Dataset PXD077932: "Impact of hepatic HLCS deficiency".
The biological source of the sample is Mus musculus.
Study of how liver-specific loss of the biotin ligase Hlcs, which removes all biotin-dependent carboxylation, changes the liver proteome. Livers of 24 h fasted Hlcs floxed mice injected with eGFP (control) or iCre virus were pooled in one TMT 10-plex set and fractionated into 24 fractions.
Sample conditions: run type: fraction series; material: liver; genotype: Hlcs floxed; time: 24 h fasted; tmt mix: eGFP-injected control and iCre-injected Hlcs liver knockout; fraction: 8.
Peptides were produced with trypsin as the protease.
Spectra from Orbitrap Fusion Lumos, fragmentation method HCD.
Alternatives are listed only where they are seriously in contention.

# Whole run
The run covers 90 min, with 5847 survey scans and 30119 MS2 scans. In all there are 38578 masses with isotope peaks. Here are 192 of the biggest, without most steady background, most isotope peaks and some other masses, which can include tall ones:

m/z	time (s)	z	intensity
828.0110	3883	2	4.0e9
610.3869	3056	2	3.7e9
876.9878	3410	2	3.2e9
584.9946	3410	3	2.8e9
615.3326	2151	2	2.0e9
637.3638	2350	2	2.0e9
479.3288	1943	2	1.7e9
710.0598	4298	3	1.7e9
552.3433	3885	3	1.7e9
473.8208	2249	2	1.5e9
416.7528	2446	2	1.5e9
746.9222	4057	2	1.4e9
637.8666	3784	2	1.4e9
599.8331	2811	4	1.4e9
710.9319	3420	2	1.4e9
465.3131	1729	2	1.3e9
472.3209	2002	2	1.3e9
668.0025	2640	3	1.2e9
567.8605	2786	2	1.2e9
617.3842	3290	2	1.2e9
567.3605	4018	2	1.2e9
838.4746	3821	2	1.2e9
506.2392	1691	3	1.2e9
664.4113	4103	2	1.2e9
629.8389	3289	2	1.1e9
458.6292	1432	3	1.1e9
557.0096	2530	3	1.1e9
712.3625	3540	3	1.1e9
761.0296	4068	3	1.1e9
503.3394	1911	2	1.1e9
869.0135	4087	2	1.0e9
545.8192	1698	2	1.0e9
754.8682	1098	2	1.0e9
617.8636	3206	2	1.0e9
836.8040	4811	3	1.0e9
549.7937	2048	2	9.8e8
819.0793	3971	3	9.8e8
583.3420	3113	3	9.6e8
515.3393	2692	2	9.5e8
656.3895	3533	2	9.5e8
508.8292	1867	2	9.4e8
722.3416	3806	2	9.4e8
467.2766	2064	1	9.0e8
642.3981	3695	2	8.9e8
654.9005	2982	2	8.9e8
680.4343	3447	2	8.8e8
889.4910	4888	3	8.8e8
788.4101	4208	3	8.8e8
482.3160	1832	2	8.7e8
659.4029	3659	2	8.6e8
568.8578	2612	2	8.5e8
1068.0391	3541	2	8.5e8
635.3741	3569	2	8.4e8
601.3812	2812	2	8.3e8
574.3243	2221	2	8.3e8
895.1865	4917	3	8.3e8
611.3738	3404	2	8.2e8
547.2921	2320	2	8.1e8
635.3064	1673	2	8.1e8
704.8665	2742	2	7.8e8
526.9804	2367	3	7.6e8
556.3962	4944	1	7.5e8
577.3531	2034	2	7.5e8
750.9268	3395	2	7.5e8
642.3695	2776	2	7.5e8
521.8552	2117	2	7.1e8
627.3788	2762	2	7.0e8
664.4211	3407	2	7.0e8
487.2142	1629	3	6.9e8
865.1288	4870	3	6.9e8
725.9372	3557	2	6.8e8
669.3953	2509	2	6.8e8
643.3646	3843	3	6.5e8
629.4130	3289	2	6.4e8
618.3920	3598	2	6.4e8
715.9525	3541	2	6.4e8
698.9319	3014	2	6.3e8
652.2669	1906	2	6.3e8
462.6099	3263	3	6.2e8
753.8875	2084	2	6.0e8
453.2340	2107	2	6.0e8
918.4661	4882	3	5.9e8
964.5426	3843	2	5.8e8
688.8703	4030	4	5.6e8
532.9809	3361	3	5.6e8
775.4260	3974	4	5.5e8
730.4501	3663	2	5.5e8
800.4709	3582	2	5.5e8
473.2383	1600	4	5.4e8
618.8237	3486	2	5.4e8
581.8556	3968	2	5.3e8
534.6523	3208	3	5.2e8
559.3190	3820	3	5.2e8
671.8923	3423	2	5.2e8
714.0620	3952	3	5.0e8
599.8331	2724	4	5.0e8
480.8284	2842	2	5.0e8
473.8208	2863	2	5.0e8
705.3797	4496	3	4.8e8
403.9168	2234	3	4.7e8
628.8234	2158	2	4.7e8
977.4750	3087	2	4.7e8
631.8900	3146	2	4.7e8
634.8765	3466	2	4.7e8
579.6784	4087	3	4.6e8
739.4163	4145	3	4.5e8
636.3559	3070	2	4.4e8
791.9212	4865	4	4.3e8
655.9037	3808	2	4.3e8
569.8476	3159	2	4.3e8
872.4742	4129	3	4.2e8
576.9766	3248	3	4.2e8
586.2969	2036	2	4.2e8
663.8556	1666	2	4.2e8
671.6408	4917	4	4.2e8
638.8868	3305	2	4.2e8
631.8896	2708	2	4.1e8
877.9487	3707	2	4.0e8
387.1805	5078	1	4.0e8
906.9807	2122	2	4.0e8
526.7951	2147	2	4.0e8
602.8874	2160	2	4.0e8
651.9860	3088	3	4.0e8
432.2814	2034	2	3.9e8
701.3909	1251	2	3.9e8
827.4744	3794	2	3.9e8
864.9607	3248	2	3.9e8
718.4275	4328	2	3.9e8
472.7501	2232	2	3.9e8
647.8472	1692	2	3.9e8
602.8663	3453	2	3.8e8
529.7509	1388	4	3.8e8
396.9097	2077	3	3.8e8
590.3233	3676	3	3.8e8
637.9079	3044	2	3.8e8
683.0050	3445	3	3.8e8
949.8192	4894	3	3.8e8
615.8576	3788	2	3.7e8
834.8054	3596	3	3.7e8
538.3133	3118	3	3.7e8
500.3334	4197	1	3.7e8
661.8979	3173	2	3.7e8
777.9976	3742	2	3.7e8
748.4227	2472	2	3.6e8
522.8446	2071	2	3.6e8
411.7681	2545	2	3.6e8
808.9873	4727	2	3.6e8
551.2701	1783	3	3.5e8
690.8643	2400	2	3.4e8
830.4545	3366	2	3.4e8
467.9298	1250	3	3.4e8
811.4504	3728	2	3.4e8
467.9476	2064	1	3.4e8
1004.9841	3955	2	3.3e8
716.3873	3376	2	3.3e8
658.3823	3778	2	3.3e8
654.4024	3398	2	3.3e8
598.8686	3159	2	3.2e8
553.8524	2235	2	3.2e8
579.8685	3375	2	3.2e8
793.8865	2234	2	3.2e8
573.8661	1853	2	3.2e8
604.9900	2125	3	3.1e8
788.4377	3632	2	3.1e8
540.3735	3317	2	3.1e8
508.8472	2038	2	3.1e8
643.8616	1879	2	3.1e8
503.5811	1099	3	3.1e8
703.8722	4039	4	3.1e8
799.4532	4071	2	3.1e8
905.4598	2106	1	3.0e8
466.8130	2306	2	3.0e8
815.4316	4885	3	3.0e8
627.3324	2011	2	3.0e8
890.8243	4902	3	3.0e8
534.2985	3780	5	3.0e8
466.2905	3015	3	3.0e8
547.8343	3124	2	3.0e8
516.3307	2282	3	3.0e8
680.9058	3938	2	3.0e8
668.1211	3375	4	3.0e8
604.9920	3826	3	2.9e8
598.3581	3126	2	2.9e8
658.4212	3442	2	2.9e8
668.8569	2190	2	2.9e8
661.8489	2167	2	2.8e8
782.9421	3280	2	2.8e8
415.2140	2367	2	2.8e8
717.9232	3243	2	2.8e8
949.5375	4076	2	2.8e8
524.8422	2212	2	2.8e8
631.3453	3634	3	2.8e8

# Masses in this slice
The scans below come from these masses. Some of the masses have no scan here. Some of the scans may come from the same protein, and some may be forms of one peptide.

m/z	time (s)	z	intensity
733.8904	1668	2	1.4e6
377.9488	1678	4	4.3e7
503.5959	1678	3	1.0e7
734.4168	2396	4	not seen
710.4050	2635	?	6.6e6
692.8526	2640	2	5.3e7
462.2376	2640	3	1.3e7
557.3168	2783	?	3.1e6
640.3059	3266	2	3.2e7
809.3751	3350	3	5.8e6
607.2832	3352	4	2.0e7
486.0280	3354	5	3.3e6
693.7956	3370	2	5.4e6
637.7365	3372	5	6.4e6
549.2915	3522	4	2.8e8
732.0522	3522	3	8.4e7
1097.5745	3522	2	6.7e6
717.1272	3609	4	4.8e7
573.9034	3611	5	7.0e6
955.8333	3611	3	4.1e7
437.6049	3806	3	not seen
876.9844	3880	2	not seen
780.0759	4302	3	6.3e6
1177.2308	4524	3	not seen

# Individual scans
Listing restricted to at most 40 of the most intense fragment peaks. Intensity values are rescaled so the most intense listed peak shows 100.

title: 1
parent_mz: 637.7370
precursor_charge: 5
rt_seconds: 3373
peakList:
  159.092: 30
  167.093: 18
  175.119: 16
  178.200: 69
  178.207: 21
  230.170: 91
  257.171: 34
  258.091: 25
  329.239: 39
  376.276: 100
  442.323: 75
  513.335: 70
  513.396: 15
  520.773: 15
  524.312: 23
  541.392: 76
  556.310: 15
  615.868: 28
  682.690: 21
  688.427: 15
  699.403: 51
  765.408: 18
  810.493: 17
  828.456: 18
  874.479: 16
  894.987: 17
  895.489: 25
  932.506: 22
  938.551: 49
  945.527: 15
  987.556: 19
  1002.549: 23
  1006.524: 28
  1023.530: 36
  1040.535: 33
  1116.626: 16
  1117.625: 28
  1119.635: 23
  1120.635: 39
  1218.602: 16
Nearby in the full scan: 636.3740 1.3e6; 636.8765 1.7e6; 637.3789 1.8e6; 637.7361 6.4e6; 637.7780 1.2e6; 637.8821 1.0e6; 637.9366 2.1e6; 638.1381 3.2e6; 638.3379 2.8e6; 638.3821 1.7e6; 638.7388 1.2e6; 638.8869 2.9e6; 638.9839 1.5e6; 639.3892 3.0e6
Assigned peaks: 376.276 -> y1 +K(tmt), 513.335 -> y2 +H, 257.171 -> y2++, 828.456 -> y4 +EW, 1040.535 -> y6 +PD, 520.773 -> y6++, 894.987 -> y10++, 1023.530 -> y12++ +PC(cam), 682.690 -> y12+++, 329.239 -> b1 +(tmt)-V, 442.323 -> b2 +L, 541.392 -> b3 +V, 688.427 -> b4 +M(ox), 945.527 -> b7 +EGA, 1002.549 -> b8 +G, 810.493 -> b6-CH4SO, 938.551 -> b8-CH4SO, 513.396 -> a3, 258.091 -> internal PC(cam), 1006.524 -> internal PC(cam)YLDK(tmt), 159.092 -> imm W, 230.170 -> whole tag, 895.489 -> y10++ isotope
Ranking: {"(tmt)-VLVM(ox)EGAGHPC(cam)YLDK(tmt)PDEWHK(tmt)": 0.99}
Protein: Putative protein-lysine deacylase ABHD14B (Abhd14b, Q8VCR7)

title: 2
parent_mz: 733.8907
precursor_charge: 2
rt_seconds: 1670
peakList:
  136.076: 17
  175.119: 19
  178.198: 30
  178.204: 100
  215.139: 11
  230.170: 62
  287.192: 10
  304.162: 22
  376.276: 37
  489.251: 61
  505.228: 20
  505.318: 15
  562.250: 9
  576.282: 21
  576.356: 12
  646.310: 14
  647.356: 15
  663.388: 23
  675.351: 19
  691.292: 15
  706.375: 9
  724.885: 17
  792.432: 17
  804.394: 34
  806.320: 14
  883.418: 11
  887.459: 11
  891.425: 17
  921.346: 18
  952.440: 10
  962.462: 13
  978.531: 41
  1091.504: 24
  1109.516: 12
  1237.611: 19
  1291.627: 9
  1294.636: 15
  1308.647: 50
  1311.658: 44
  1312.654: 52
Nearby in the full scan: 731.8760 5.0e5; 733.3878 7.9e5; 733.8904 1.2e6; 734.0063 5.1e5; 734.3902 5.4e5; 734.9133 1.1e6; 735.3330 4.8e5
Assigned peaks: 376.276 -> y1 +K(tmt), 505.318 -> y2 +E, 576.356 -> y3 +A, 663.388 -> y4 +S, 792.432 -> y5 +E, 978.531 -> y7 +SV, 287.192 -> b1 +(tmt)-G, 489.251 -> b3 +SD, 576.282 -> b4 +S, 675.351 -> b5 +V, 804.394 -> b6 +E, 891.425 -> b7 +S, 962.462 -> b8 +A, 1091.504 -> b9 +E, 647.356 -> a5, 724.885 -> prec-H2O++, 230.170 -> whole tag
Ranking: {"(tmt)-GSDSVESAEK(tmt)": 0.99}
Protein: Nucleoside diphosphate kinase (Nme1nme2, E9PZF0)

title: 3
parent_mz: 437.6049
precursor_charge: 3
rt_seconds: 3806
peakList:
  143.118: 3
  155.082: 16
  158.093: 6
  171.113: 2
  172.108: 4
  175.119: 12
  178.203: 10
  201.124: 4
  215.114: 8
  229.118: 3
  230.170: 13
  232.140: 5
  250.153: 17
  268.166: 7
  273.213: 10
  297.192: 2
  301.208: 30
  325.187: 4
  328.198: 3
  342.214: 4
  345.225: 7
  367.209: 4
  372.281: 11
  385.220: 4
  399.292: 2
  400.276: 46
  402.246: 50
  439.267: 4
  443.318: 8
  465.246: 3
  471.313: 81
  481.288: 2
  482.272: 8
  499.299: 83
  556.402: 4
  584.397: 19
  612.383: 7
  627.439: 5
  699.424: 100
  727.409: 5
Assigned peaks: 175.119 -> y1 +R, 232.140 -> y2 +G, 345.225 -> y3 +L, 402.246 -> y4 +G, 499.299 -> y5 +P, 250.153 -> y5++, 612.383 -> y6 +L, 727.409 -> y7 +D, 301.208 -> b1 +(tmt)-A, 400.276 -> b2 +V, 471.313 -> b3 +A, 584.397 -> b4 +I, 699.424 -> b5 +D, 158.093 -> y1-NH3, 215.114 -> y2-NH3, 328.198 -> y3-NH3, 385.220 -> y4-NH3, 482.272 -> y5-NH3, 273.213 -> a1, 372.281 -> a2, 443.318 -> a3, 556.402 -> a4, 143.118 -> internal VA-CO, 155.082 -> internal PG, 171.113 -> internal VA, 201.124 -> internal ID-CO, 229.118 -> internal ID, 268.166 -> internal LPG, 325.187 -> internal PGLG, 230.170 -> whole tag
Ranking: {"(tmt)-AVAIDLPGLGR": 0.99}
Protein: Putative protein-lysine deacylase ABHD14B (Abhd14b, Q8VCR7)

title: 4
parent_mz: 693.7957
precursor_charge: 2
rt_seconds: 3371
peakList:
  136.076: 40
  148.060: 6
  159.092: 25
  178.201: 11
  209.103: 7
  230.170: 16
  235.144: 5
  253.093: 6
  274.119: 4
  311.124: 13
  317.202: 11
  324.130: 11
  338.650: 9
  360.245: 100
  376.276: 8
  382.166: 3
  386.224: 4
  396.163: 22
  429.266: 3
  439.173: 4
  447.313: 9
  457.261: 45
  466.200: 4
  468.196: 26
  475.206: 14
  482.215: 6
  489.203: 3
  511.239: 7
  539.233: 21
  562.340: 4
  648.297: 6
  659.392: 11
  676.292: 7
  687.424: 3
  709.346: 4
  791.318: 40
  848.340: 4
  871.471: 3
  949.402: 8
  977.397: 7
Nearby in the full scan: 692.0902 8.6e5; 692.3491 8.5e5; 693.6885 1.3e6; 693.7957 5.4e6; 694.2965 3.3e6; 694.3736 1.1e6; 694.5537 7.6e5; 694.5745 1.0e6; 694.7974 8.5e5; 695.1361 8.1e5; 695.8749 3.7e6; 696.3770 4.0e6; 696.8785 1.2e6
Assigned peaks: 148.060 -> y1 +E, 311.124 -> y2 +Y, 317.202 -> b1 +(tmt)-S, 468.196 -> b2 +C(triox), 539.233 -> b3 +A, 676.292 -> b4 +H, 338.650 -> b4++, 791.318 -> b5 +D, 396.163 -> b5++, 977.397 -> b6 +W, 489.203 -> b6++, 511.239 -> a3, 648.297 -> a4, 949.402 -> a6, 209.103 -> internal AH, 253.093 -> internal HD, 324.130 -> internal AHD, 439.173 -> internal HDW, 136.076 -> imm Y, 159.092 -> imm W, 230.170 -> whole tag
Ranking: {"(tmt)-SC(triox)AHDWVYE": 0.90}
Protein: Nucleoside diphosphate kinase (Nme1nme2, E9PZF0)

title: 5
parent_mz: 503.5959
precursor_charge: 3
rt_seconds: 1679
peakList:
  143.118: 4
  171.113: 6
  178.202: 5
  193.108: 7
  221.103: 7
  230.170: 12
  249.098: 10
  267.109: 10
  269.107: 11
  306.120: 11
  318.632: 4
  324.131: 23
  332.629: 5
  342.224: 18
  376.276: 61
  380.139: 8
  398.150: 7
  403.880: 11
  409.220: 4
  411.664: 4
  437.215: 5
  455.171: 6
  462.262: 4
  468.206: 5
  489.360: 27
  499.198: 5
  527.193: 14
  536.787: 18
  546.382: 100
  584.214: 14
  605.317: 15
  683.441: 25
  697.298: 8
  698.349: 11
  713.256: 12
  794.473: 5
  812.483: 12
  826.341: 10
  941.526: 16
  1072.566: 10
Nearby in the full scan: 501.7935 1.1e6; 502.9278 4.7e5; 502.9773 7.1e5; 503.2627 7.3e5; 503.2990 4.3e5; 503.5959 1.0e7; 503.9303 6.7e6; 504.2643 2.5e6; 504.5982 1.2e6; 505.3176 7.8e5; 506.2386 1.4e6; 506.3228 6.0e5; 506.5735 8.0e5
Assigned peaks: 376.276 -> y1 +K(tmt), 489.360 -> y2 +I, 546.382 -> y3 +G, 683.441 -> y4 +H, 342.224 -> y4++, 812.483 -> y5 +E, 941.526 -> y6 +E, 1072.566 -> y7 +M, 536.787 -> y7++, 605.317 -> y8++ +H, 403.880 -> y8+++, 698.349 -> y10++ +GE, 171.113 -> b2 +IG, 437.215 -> b4 +EH, 697.298 -> b6 +ME, 826.341 -> b7 +E, 794.473 -> y5-H2O, 462.262 -> y6-H2O++, 143.118 -> a2, 409.220 -> a4, 249.098 -> internal EH-H2O, 267.109 -> internal EH, 269.107 -> internal HM, 306.120 -> internal GEH-H2O, 324.131 -> internal GEH, 380.139 -> internal EHM-H2O, 398.150 -> internal EHM, 455.171 -> internal GEHM, 527.193 -> internal EHME, 230.170 -> whole tag
Ranking: {"IGEHMEEHGIK(tmt)": 0.99}
Protein: Thioredoxin reductase 1, cytoplasmic (Txnrd1, Q9JMH6)

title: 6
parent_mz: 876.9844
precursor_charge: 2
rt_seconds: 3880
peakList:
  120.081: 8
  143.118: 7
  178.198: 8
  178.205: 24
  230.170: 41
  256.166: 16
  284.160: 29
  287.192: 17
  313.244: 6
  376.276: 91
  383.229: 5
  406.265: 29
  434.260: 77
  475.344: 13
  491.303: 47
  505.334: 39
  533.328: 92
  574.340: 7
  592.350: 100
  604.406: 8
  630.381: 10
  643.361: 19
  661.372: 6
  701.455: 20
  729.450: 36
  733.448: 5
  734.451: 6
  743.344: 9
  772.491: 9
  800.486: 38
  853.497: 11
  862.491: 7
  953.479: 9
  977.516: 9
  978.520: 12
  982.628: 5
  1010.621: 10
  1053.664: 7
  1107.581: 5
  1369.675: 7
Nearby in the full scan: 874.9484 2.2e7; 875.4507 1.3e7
Assigned peaks: 376.276 -> y1 +K(tmt), 491.303 -> y2 +D, 592.350 -> y3 +T, 743.344 -> y4 +C(triox), 953.479 -> y6 +PI, 287.192 -> b1 +(tmt)-G, 434.260 -> b2 +F, 533.328 -> b3 +V, 630.381 -> b4 +P, 729.450 -> b5 +V, 800.486 -> b6 +A, 1010.621 -> b8 +PI, 574.340 -> y3-H2O, 406.265 -> a2, 505.334 -> a3, 701.455 -> a5, 772.491 -> a6, 982.628 -> a8, 120.081 -> imm F, 230.170 -> whole tag
Ranking: {"(tmt)-GFVPVAPIC(triox)TDK(tmt)": 0.90}
Protein: Putative protein-lysine deacylase ABHD14B (Abhd14b, Q8VCR7)

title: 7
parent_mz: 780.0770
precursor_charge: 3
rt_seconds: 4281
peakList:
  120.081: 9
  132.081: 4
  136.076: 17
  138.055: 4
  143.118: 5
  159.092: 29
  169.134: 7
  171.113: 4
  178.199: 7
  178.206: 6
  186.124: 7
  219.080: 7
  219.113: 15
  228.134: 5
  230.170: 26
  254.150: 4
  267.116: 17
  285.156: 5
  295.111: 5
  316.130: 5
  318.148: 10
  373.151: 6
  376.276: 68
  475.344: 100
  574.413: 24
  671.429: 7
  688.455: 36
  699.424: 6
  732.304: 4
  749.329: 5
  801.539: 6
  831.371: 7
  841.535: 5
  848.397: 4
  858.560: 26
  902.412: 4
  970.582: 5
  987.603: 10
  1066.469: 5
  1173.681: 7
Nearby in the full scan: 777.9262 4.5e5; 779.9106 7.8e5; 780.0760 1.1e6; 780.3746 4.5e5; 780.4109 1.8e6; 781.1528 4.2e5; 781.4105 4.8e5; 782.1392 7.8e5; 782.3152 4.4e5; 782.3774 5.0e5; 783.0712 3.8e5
Assigned peaks: 376.276 -> y1 +K(tmt), 475.344 -> y2 +V, 574.413 -> y3 +V, 688.455 -> y4 +N, 801.539 -> y5 +L, 858.560 -> y6 +G, 987.603 -> y7 +E, 1173.681 -> y8 +W, 295.111 -> b2 +YM, 749.329 -> b7, 848.397 -> b8 +V, 1066.469 -> b10 +AM(ox), 671.429 -> y4-NH3, 841.535 -> y6-NH3, 970.582 -> y7-NH3, 732.304 -> b7-NH3, 831.371 -> b8-NH3, 902.412 -> b9-NH3, 267.116 -> a2, 143.118 -> internal VA-CO, 171.113 -> internal VA, 219.080 -> internal AM(ox), 228.134 -> internal LN, 254.150 -> internal GPV, 285.156 -> internal GLN, 316.130 -> internal WE, 318.148 -> internal VAM(ox), 373.151 -> internal WEG, 136.076 -> imm Y, 159.092 -> imm W, 230.170 -> whole tag
Ranking: {"YMNSGPVVAM(ox)VWEGLNVVK(tmt)": 0.99}
Protein: Nucleoside diphosphate kinase (Nme1nme2, E9PZF0)

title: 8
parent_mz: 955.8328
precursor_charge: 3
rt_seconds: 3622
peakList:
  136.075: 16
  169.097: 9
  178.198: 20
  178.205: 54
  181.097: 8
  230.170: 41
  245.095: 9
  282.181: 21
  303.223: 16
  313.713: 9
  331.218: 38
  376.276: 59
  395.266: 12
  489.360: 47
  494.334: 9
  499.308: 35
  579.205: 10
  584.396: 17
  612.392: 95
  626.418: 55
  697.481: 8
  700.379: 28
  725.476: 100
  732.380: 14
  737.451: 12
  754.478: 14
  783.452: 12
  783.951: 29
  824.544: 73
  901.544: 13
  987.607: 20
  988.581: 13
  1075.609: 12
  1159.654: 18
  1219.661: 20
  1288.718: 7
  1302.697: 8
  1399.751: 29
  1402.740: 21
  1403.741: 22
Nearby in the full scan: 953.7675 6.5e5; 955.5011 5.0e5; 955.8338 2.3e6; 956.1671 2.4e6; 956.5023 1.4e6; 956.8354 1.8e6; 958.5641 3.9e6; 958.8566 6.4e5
Assigned peaks: 376.276 -> y1 +K(tmt), 489.360 -> y2 +L, 626.418 -> y3 +H, 313.713 -> y3++, 754.478 -> y4 +Q, 901.544 -> y5 +F, 988.581 -> y6 +S, 1075.609 -> y7 +S, 1219.661 -> y9 +GS, 732.380 -> y11++ +PM(ox), 331.218 -> b1 +(tmt)-T, 499.308 -> b3 +PA, 612.392 -> b4 +L, 725.476 -> b5 +I, 824.544 -> b6 +V, 987.607 -> b7 +Y, 1159.654 -> b9 +GD, 1402.740 -> b11 +QD, 737.451 -> y4-NH3, 1302.697 -> y10-CH4SO, 1399.751 -> y11-CH4SO, 700.379 -> y11-CH4SO++, 303.223 -> a1, 584.396 -> a4, 697.481 -> a5, 169.097 -> internal PA, 245.095 -> internal PM(ox), 282.181 -> internal PAL, 395.266 -> internal PALI, 494.334 -> internal PALIV, 136.075 -> imm Y, 230.170 -> whole tag, 1403.741 -> b11 isotope
Ranking: {"(tmt)-TPALIVYGDQDPM(ox)GSSSFQHLK(tmt)": 0.99}
Protein: Putative protein-lysine deacylase ABHD14B (Abhd14b, Q8VCR7)

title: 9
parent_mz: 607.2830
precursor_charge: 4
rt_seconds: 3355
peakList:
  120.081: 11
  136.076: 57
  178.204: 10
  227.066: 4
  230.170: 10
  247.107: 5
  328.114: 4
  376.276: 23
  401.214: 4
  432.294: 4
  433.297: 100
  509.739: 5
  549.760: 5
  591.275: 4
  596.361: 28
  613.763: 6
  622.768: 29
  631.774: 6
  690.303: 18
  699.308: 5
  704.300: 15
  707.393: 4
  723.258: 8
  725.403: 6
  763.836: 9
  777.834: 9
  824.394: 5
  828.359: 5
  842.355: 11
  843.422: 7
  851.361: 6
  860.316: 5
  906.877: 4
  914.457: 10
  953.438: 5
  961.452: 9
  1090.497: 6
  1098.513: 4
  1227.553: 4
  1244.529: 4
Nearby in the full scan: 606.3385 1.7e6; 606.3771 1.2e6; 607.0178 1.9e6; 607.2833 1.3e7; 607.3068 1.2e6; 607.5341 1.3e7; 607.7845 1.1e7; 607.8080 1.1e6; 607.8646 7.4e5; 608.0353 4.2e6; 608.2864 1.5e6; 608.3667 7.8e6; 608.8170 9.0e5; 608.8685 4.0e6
Assigned peaks: 376.276 -> y1 +K(tmt), 433.297 -> y2 +G, 596.361 -> y3 +Y, 725.403 -> y4 +E, 843.422 -> y11++, 631.774 -> b10++, 851.361 -> b13++ +YFE, 707.393 -> y4-H2O, 227.066 -> b2-H2O, 328.114 -> b3-H2O, 723.258 -> b6-H2O, 860.316 -> b7-H2O, 1244.529 -> b10-H2O, 622.768 -> b10-H2O++, 704.300 -> b11-H2O++, 777.834 -> b12-H2O++, 842.355 -> b13-H2O++, 906.877 -> b14-H2O++, 120.081 -> imm F, 136.076 -> imm Y, 230.170 -> whole tag
Ranking: {"EDTEEHHLRDYFEEYGK(tmt)": 0.90}
Protein: Heterogeneous nuclear ribonucleoproteins A2/B1 (Hnrnpa2b1, O88569)

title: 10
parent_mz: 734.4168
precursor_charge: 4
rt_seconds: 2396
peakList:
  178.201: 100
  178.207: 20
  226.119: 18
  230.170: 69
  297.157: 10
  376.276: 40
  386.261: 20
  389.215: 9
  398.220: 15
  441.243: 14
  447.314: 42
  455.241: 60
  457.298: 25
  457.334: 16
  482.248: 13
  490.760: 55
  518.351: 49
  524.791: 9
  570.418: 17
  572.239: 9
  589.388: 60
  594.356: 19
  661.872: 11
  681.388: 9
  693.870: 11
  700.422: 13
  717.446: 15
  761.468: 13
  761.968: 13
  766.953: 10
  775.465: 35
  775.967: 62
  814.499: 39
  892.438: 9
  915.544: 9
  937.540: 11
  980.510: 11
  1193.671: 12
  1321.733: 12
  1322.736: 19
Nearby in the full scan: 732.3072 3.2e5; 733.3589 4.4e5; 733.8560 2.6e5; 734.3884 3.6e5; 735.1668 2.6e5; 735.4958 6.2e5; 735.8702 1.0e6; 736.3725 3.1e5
Assigned peaks: 376.276 -> y1 +K(tmt), 447.314 -> y2 +A, 518.351 -> y3 +A, 589.388 -> y4 +A, 717.446 -> y5 +Q, 814.499 -> y6 +P, 915.544 -> y7 +T, 457.298 -> b2 +(tmt)-IN, 594.356 -> b3 +H, 681.388 -> b4 +S, 398.220 -> b5++ +N, 455.241 -> b6++ +N, 980.510 -> b7 +A, 490.760 -> b7++, 775.465 -> b10++ +IVK(tmt), 700.422 -> y5-NH3, 1321.733 -> y11-CH4SO, 389.215 -> b5-H2O++, 482.248 -> b7-NH3++, 766.953 -> b10-NH3++, 226.119 -> internal PQ, 297.157 -> internal PQA, 457.334 -> internal VK(tmt), 570.418 -> internal IVK(tmt), 572.239 -> internal PPEM(ox)T, 230.170 -> whole tag, 775.967 -> b10++ isotope, 1322.736 -> y11-CH4SO isotope
Ranking: {"(tmt)-INHSNNAIVK(tmt)PPEM(ox)TPQAAAK(tmt)": 0.99}
Protein: Splicing regulatory glutamine/lysine-rich protein 1 (Srek1, Q8BZX4)

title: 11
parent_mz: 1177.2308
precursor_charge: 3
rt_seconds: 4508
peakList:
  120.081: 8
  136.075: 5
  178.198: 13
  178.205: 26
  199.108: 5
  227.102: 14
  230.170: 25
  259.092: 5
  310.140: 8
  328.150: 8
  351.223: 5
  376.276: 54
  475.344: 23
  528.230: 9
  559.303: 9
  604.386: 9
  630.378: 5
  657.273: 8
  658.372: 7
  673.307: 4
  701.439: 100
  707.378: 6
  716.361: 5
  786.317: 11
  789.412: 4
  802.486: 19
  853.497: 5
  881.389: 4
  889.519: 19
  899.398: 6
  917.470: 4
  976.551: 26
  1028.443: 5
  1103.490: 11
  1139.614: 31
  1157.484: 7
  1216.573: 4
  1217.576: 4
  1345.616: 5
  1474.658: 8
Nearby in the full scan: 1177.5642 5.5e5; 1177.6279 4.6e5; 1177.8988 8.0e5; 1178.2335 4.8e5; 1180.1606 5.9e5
Assigned peaks: 376.276 -> y1 +K(tmt), 475.344 -> y2 +V, 604.386 -> y3 +E, 701.439 -> y4 +P, 351.223 -> y4++, 802.486 -> y5 +T, 889.519 -> y6 +S, 976.551 -> y7 +S, 1139.614 -> y8 +Y, 716.361 -> b7, 1103.490 -> b10 +EEE, 1216.573 -> b11 +L, 1345.616 -> b12 +E, 1474.658 -> b13 +E, 199.108 -> internal TP, 227.102 -> internal PE, 259.092 -> internal EE, 310.140 -> internal PET-H2O, 328.150 -> internal PET, 528.230 -> internal PETAE, 657.273 -> internal PETAEE, 120.081 -> imm F, 136.075 -> imm Y, 230.170 -> whole tag, 1217.576 -> b11 isotope
Ranking: {"IGFPETAEEELEEIASENSDSIYSSTPEVK(tmt)": 0.90}
Protein: Serine-threonine kinase receptor-associated protein (Strap, Q9Z1Z2)

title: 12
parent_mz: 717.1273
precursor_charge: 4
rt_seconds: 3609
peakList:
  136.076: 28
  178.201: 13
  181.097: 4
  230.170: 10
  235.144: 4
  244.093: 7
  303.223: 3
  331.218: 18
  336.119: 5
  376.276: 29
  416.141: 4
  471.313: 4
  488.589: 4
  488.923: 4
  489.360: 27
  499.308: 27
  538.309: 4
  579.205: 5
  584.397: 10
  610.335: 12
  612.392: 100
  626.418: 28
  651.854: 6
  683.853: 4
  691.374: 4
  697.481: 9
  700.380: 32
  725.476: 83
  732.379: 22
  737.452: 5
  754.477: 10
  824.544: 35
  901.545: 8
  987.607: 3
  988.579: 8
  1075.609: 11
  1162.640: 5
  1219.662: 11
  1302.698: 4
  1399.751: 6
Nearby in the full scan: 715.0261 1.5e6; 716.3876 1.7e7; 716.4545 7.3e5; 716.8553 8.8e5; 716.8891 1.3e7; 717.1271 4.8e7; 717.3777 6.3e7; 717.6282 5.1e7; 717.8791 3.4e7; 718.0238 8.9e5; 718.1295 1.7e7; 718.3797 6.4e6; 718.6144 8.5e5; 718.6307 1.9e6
Same neutral mass as scan 8, at another charge and at about the same time. Shared peaks include that scan's y2, y3, y4, y5, y6, y7, y9 and y11++.
Assigned peaks: 376.276 -> y1 +K(tmt), 489.360 -> y2 +L, 626.418 -> y3 +H, 754.477 -> y4 +Q, 901.545 -> y5 +F, 988.579 -> y6 +S, 1075.609 -> y7 +S, 538.309 -> y7++, 1162.640 -> y8 +S, 1219.662 -> y9 +G, 610.335 -> y9++, 683.853 -> y10++ +M(ox), 732.379 -> y11++ +P, 488.589 -> y11+++, 331.218 -> b1 +(tmt)-T, 499.308 -> b3 +PA, 612.392 -> b4 +L, 725.476 -> b5 +I, 824.544 -> b6 +V, 987.607 -> b7 +Y, 737.452 -> y4-NH3, 1302.698 -> y10-CH4SO, 651.854 -> y10-CH4SO++, 1399.751 -> y11-CH4SO, 700.380 -> y11-CH4SO++, 303.223 -> a1, 471.313 -> a3, 584.397 -> a4, 697.481 -> a5, 244.093 -> internal DQ, 336.119 -> internal YGD, 416.141 -> internal GDQD, 136.076 -> imm Y, 230.170 -> whole tag, 488.923 -> y11+++ isotope
Ranking: {"(tmt)-TPALIVYGDQDPM(ox)GSSSFQHLK(tmt)": 0.99}
Protein: Putative protein-lysine deacylase ABHD14B (Abhd14b, Q8VCR7)

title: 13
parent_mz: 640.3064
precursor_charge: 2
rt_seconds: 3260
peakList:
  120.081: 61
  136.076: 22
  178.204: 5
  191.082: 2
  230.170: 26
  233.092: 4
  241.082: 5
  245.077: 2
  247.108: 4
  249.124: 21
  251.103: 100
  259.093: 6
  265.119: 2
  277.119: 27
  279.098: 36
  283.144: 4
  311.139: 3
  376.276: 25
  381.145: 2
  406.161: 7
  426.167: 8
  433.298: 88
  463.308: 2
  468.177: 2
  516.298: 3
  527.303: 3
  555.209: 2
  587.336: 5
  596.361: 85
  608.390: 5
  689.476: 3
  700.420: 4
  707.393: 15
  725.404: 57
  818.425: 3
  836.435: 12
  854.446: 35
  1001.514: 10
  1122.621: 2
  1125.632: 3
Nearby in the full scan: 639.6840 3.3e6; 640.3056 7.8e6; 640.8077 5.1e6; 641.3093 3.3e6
Relative to scan 9, this peptide measures about 1146.50 Da lighter. The peaks in common include that scan's y1, y2, y3 and y4.
Assigned peaks: 376.276 -> y1 +K(tmt), 433.298 -> y2 +G, 596.361 -> y3 +Y, 725.404 -> y4 +E, 854.446 -> y5 +E, 1001.514 -> y6 +F, 279.098 -> b2 +DY, 426.167 -> b3 +F, 555.209 -> b4 +E, 707.393 -> y4-H2O, 836.435 -> y5-H2O, 251.103 -> a2, 241.082 -> internal EE-H2O, 249.124 -> internal FE-CO, 259.093 -> internal EE, 277.119 -> internal FE, 283.144 -> internal YF-CO, 311.139 -> internal YF, 406.161 -> internal FEE, 120.081 -> imm F, 136.076 -> imm Y, 230.170 -> whole tag
Ranking: {"DYFEEYGK(tmt)": 0.99}
Protein: Heterogeneous nuclear ribonucleoproteins A2/B1 (Hnrnpa2b1, O88569)

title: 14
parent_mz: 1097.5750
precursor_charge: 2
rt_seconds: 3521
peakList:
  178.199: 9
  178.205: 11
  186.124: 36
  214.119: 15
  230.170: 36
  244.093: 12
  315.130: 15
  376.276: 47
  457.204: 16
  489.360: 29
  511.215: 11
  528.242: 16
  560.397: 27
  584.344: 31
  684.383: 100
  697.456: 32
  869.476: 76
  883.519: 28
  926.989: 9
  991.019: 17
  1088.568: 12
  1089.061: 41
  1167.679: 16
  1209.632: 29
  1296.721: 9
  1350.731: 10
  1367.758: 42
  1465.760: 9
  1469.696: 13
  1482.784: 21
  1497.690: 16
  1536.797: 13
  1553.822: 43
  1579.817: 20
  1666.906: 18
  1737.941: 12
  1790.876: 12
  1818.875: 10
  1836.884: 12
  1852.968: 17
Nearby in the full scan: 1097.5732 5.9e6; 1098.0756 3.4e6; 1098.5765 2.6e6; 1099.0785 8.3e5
Assigned peaks: 376.276 -> y1 +K(tmt), 489.360 -> y2 +L, 560.397 -> y3 +A, 697.456 -> y4 +H, 883.519 -> y6 +GE, 1167.679 -> y8 +QR, 1296.721 -> y9 +E, 1367.758 -> y10 +A, 684.383 -> y10++, 1482.784 -> y11 +D, 1553.822 -> y12 +A, 1666.906 -> y13 +I, 1737.941 -> y14 +A, 869.476 -> y14++, 1852.968 -> y15 +D, 926.989 -> y15++, 991.019 -> y16++ +Q, 214.119 -> b2 +NV, 457.204 -> b4 +QD, 528.242 -> b5 +A, 1497.690 -> b14, 1818.875 -> b17 +HAL, 1350.731 -> y10-NH3, 1465.760 -> y11-NH3, 1536.797 -> y12-NH3, 511.215 -> b5-NH3, 186.124 -> a2, 1469.696 -> a14, 1790.876 -> a17, 1088.568 -> prec-H2O++, 1089.061 -> prec-NH3++, 244.093 -> internal QD, 315.130 -> internal QDA, 230.170 -> whole tag
Ranking: {"NVQDAIADAEQRGEHALK(tmt)": 0.99}
Protein: Keratin, type II cytoskeletal 2 epidermal (KRT2, P35908, Homo sapiens) (or a close relative), a common contaminant

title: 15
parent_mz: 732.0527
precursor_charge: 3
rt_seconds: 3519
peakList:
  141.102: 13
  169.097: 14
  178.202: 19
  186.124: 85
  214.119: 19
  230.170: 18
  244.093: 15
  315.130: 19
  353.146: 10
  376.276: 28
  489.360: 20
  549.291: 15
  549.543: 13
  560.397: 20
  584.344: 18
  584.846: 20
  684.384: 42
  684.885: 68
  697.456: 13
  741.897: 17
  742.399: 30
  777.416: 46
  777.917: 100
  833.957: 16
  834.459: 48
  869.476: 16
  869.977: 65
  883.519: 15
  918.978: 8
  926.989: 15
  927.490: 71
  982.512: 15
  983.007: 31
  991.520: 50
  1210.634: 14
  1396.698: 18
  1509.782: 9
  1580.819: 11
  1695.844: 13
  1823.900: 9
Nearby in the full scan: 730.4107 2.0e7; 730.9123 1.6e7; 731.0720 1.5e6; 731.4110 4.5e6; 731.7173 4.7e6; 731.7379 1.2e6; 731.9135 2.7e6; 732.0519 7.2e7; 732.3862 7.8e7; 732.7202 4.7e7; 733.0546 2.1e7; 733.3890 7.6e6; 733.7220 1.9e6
The same neutral mass as scan 14, at another charge and at about the same time. Recurring here: scan 14's y1, y2, y3, y4, y6, y10++, y14++ and y15++.
Assigned peaks: 376.276 -> y1 +K(tmt), 489.360 -> y2 +L, 560.397 -> y3 +A, 697.456 -> y4 +H, 883.519 -> y6 +GE, 584.344 -> y8++ +QR, 684.384 -> y10++ +AE, 741.897 -> y11++ +D, 777.416 -> y12++ +A, 833.957 -> y13++ +I, 869.476 -> y14++ +A, 926.989 -> y15++ +D, 214.119 -> b2 +NV, 982.512 -> y16-NH3++, 186.124 -> a2, 315.130 -> internal QDA, 230.170 -> whole tag, 584.846 -> y8++ isotope, 684.885 -> y10++ isotope, 742.399 -> y11++ isotope, 983.007 -> y16-NH3++ isotope
Ranking: {"NVQDAIADAEQRGEHALK(tmt)": 0.99}
Protein: Keratin, type II cytoskeletal 2 epidermal (KRT2, P35908, Homo sapiens) (or a close relative), a common contaminant

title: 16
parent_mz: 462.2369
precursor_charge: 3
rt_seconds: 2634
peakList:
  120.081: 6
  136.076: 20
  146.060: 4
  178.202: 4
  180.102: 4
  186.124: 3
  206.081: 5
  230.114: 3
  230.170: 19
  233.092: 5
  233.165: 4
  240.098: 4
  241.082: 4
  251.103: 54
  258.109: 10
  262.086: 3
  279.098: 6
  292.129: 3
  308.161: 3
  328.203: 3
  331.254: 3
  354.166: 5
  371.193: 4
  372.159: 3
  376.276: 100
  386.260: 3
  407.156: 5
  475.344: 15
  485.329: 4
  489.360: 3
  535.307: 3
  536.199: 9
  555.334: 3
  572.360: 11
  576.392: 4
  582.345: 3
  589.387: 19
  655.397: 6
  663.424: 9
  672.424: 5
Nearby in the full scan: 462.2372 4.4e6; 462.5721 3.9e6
Assigned peaks: 376.276 -> y1 +K(tmt), 475.344 -> y2 +V, 589.387 -> y3 +N, 279.098 -> b2 +DY, 407.156 -> b3 +Q, 536.199 -> b4 +E, 572.360 -> y3-NH3, 672.424 -> y4-CH4SO, 251.103 -> a2, 230.114 -> internal QE-CO, 240.098 -> internal QE-H2O, 258.109 -> internal QE, 262.086 -> internal M(ox)N, 292.129 -> internal YQ, 371.193 -> internal QEL, 136.076 -> imm Y, 230.170 -> whole tag
Ranking: {"DYQELM(ox)NVK(tmt)": 0.99}
Protein: Keratin, type II cytoskeletal 2 epidermal (KRT2, P35908, Homo sapiens) (or a close relative), a common contaminant

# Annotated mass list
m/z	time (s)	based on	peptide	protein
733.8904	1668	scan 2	(tmt)-GSDSVESAEK(tmt)	Nme1nme2
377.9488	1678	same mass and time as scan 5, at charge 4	IGEHMEEHGIK(tmt)	Txnrd1
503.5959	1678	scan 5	IGEHMEEHGIK(tmt)	Txnrd1
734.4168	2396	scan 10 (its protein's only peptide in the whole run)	(tmt)-INHSNNAIVK(tmt)PPEM(ox)TPQAAAK(tmt)	Srek1 (rests on one peptide)
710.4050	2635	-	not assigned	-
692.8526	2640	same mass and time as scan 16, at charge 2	DYQELM(ox)NVK(tmt)	KRT2 of Homo sapiens (or a close relative), a contaminant
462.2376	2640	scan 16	DYQELM(ox)NVK(tmt)	KRT2 of Homo sapiens (or a close relative), a contaminant
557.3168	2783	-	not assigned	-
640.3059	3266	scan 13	DYFEEYGK(tmt)	Hnrnpa2b1
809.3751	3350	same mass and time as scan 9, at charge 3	EDTEEHHLRDYFEEYGK(tmt)	Hnrnpa2b1
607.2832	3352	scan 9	EDTEEHHLRDYFEEYGK(tmt)	Hnrnpa2b1
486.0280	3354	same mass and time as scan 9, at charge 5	EDTEEHHLRDYFEEYGK(tmt)	Hnrnpa2b1
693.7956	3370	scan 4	(tmt)-SC(triox)AHDWVYE	Nme1nme2
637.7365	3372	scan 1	(tmt)-VLVM(ox)EGAGHPC(cam)YLDK(tmt)PDEWHK(tmt)	Abhd14b
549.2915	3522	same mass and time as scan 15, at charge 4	NVQDAIADAEQRGEHALK(tmt)	KRT2 of Homo sapiens (or a close relative), a contaminant
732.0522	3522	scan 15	NVQDAIADAEQRGEHALK(tmt)	KRT2 of Homo sapiens (or a close relative), a contaminant
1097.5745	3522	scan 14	NVQDAIADAEQRGEHALK(tmt)	KRT2 of Homo sapiens (or a close relative), a contaminant
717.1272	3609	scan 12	(tmt)-TPALIVYGDQDPM(ox)GSSSFQHLK(tmt)	Abhd14b
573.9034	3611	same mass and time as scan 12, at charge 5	(tmt)-TPALIVYGDQDPM(ox)GSSSFQHLK(tmt)	Abhd14b
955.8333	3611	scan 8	(tmt)-TPALIVYGDQDPM(ox)GSSSFQHLK(tmt)	Abhd14b
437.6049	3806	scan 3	(tmt)-AVAIDLPGLGR	Abhd14b
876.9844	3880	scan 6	(tmt)-GFVPVAPIC(triox)TDK(tmt)	Abhd14b
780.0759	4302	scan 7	YMNSGPVVAM(ox)VWEGLNVVK(tmt)	Nme1nme2
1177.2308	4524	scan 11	IGFPETAEEELEEIASENSDSIYSSTPEVK(tmt)	Strap

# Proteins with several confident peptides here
- Scans 1, 3, 6, 8 and 12: 4 peptides of Putative protein-lysine deacylase ABHD14B (Abhd14b, Q8VCR7). These scans cover residues 64-74, 130-141, 152-173 and 180-200 of its 210 residues.
- Scans 2, 4 and 7: 3 peptides of Nucleoside diphosphate kinase (Nme1nme2, E9PZF0). These scans cover residues 182-200, 234-243 and 259-267 of its 267 residues.
- Scans 9 and 13: 2 peptides of Heterogeneous nuclear ribonucleoproteins A2/B1 (Hnrnpa2b1, O88569). These scans cover residues 121-137 of its 353 residues.
- Scans 14, 15 and 16: 2 peptides of Keratin, type II cytoskeletal 2 epidermal (KRT2, P35908, Homo sapiens), a common contaminant. These scans cover residues 419-436 and 462-470 of its 639 residues.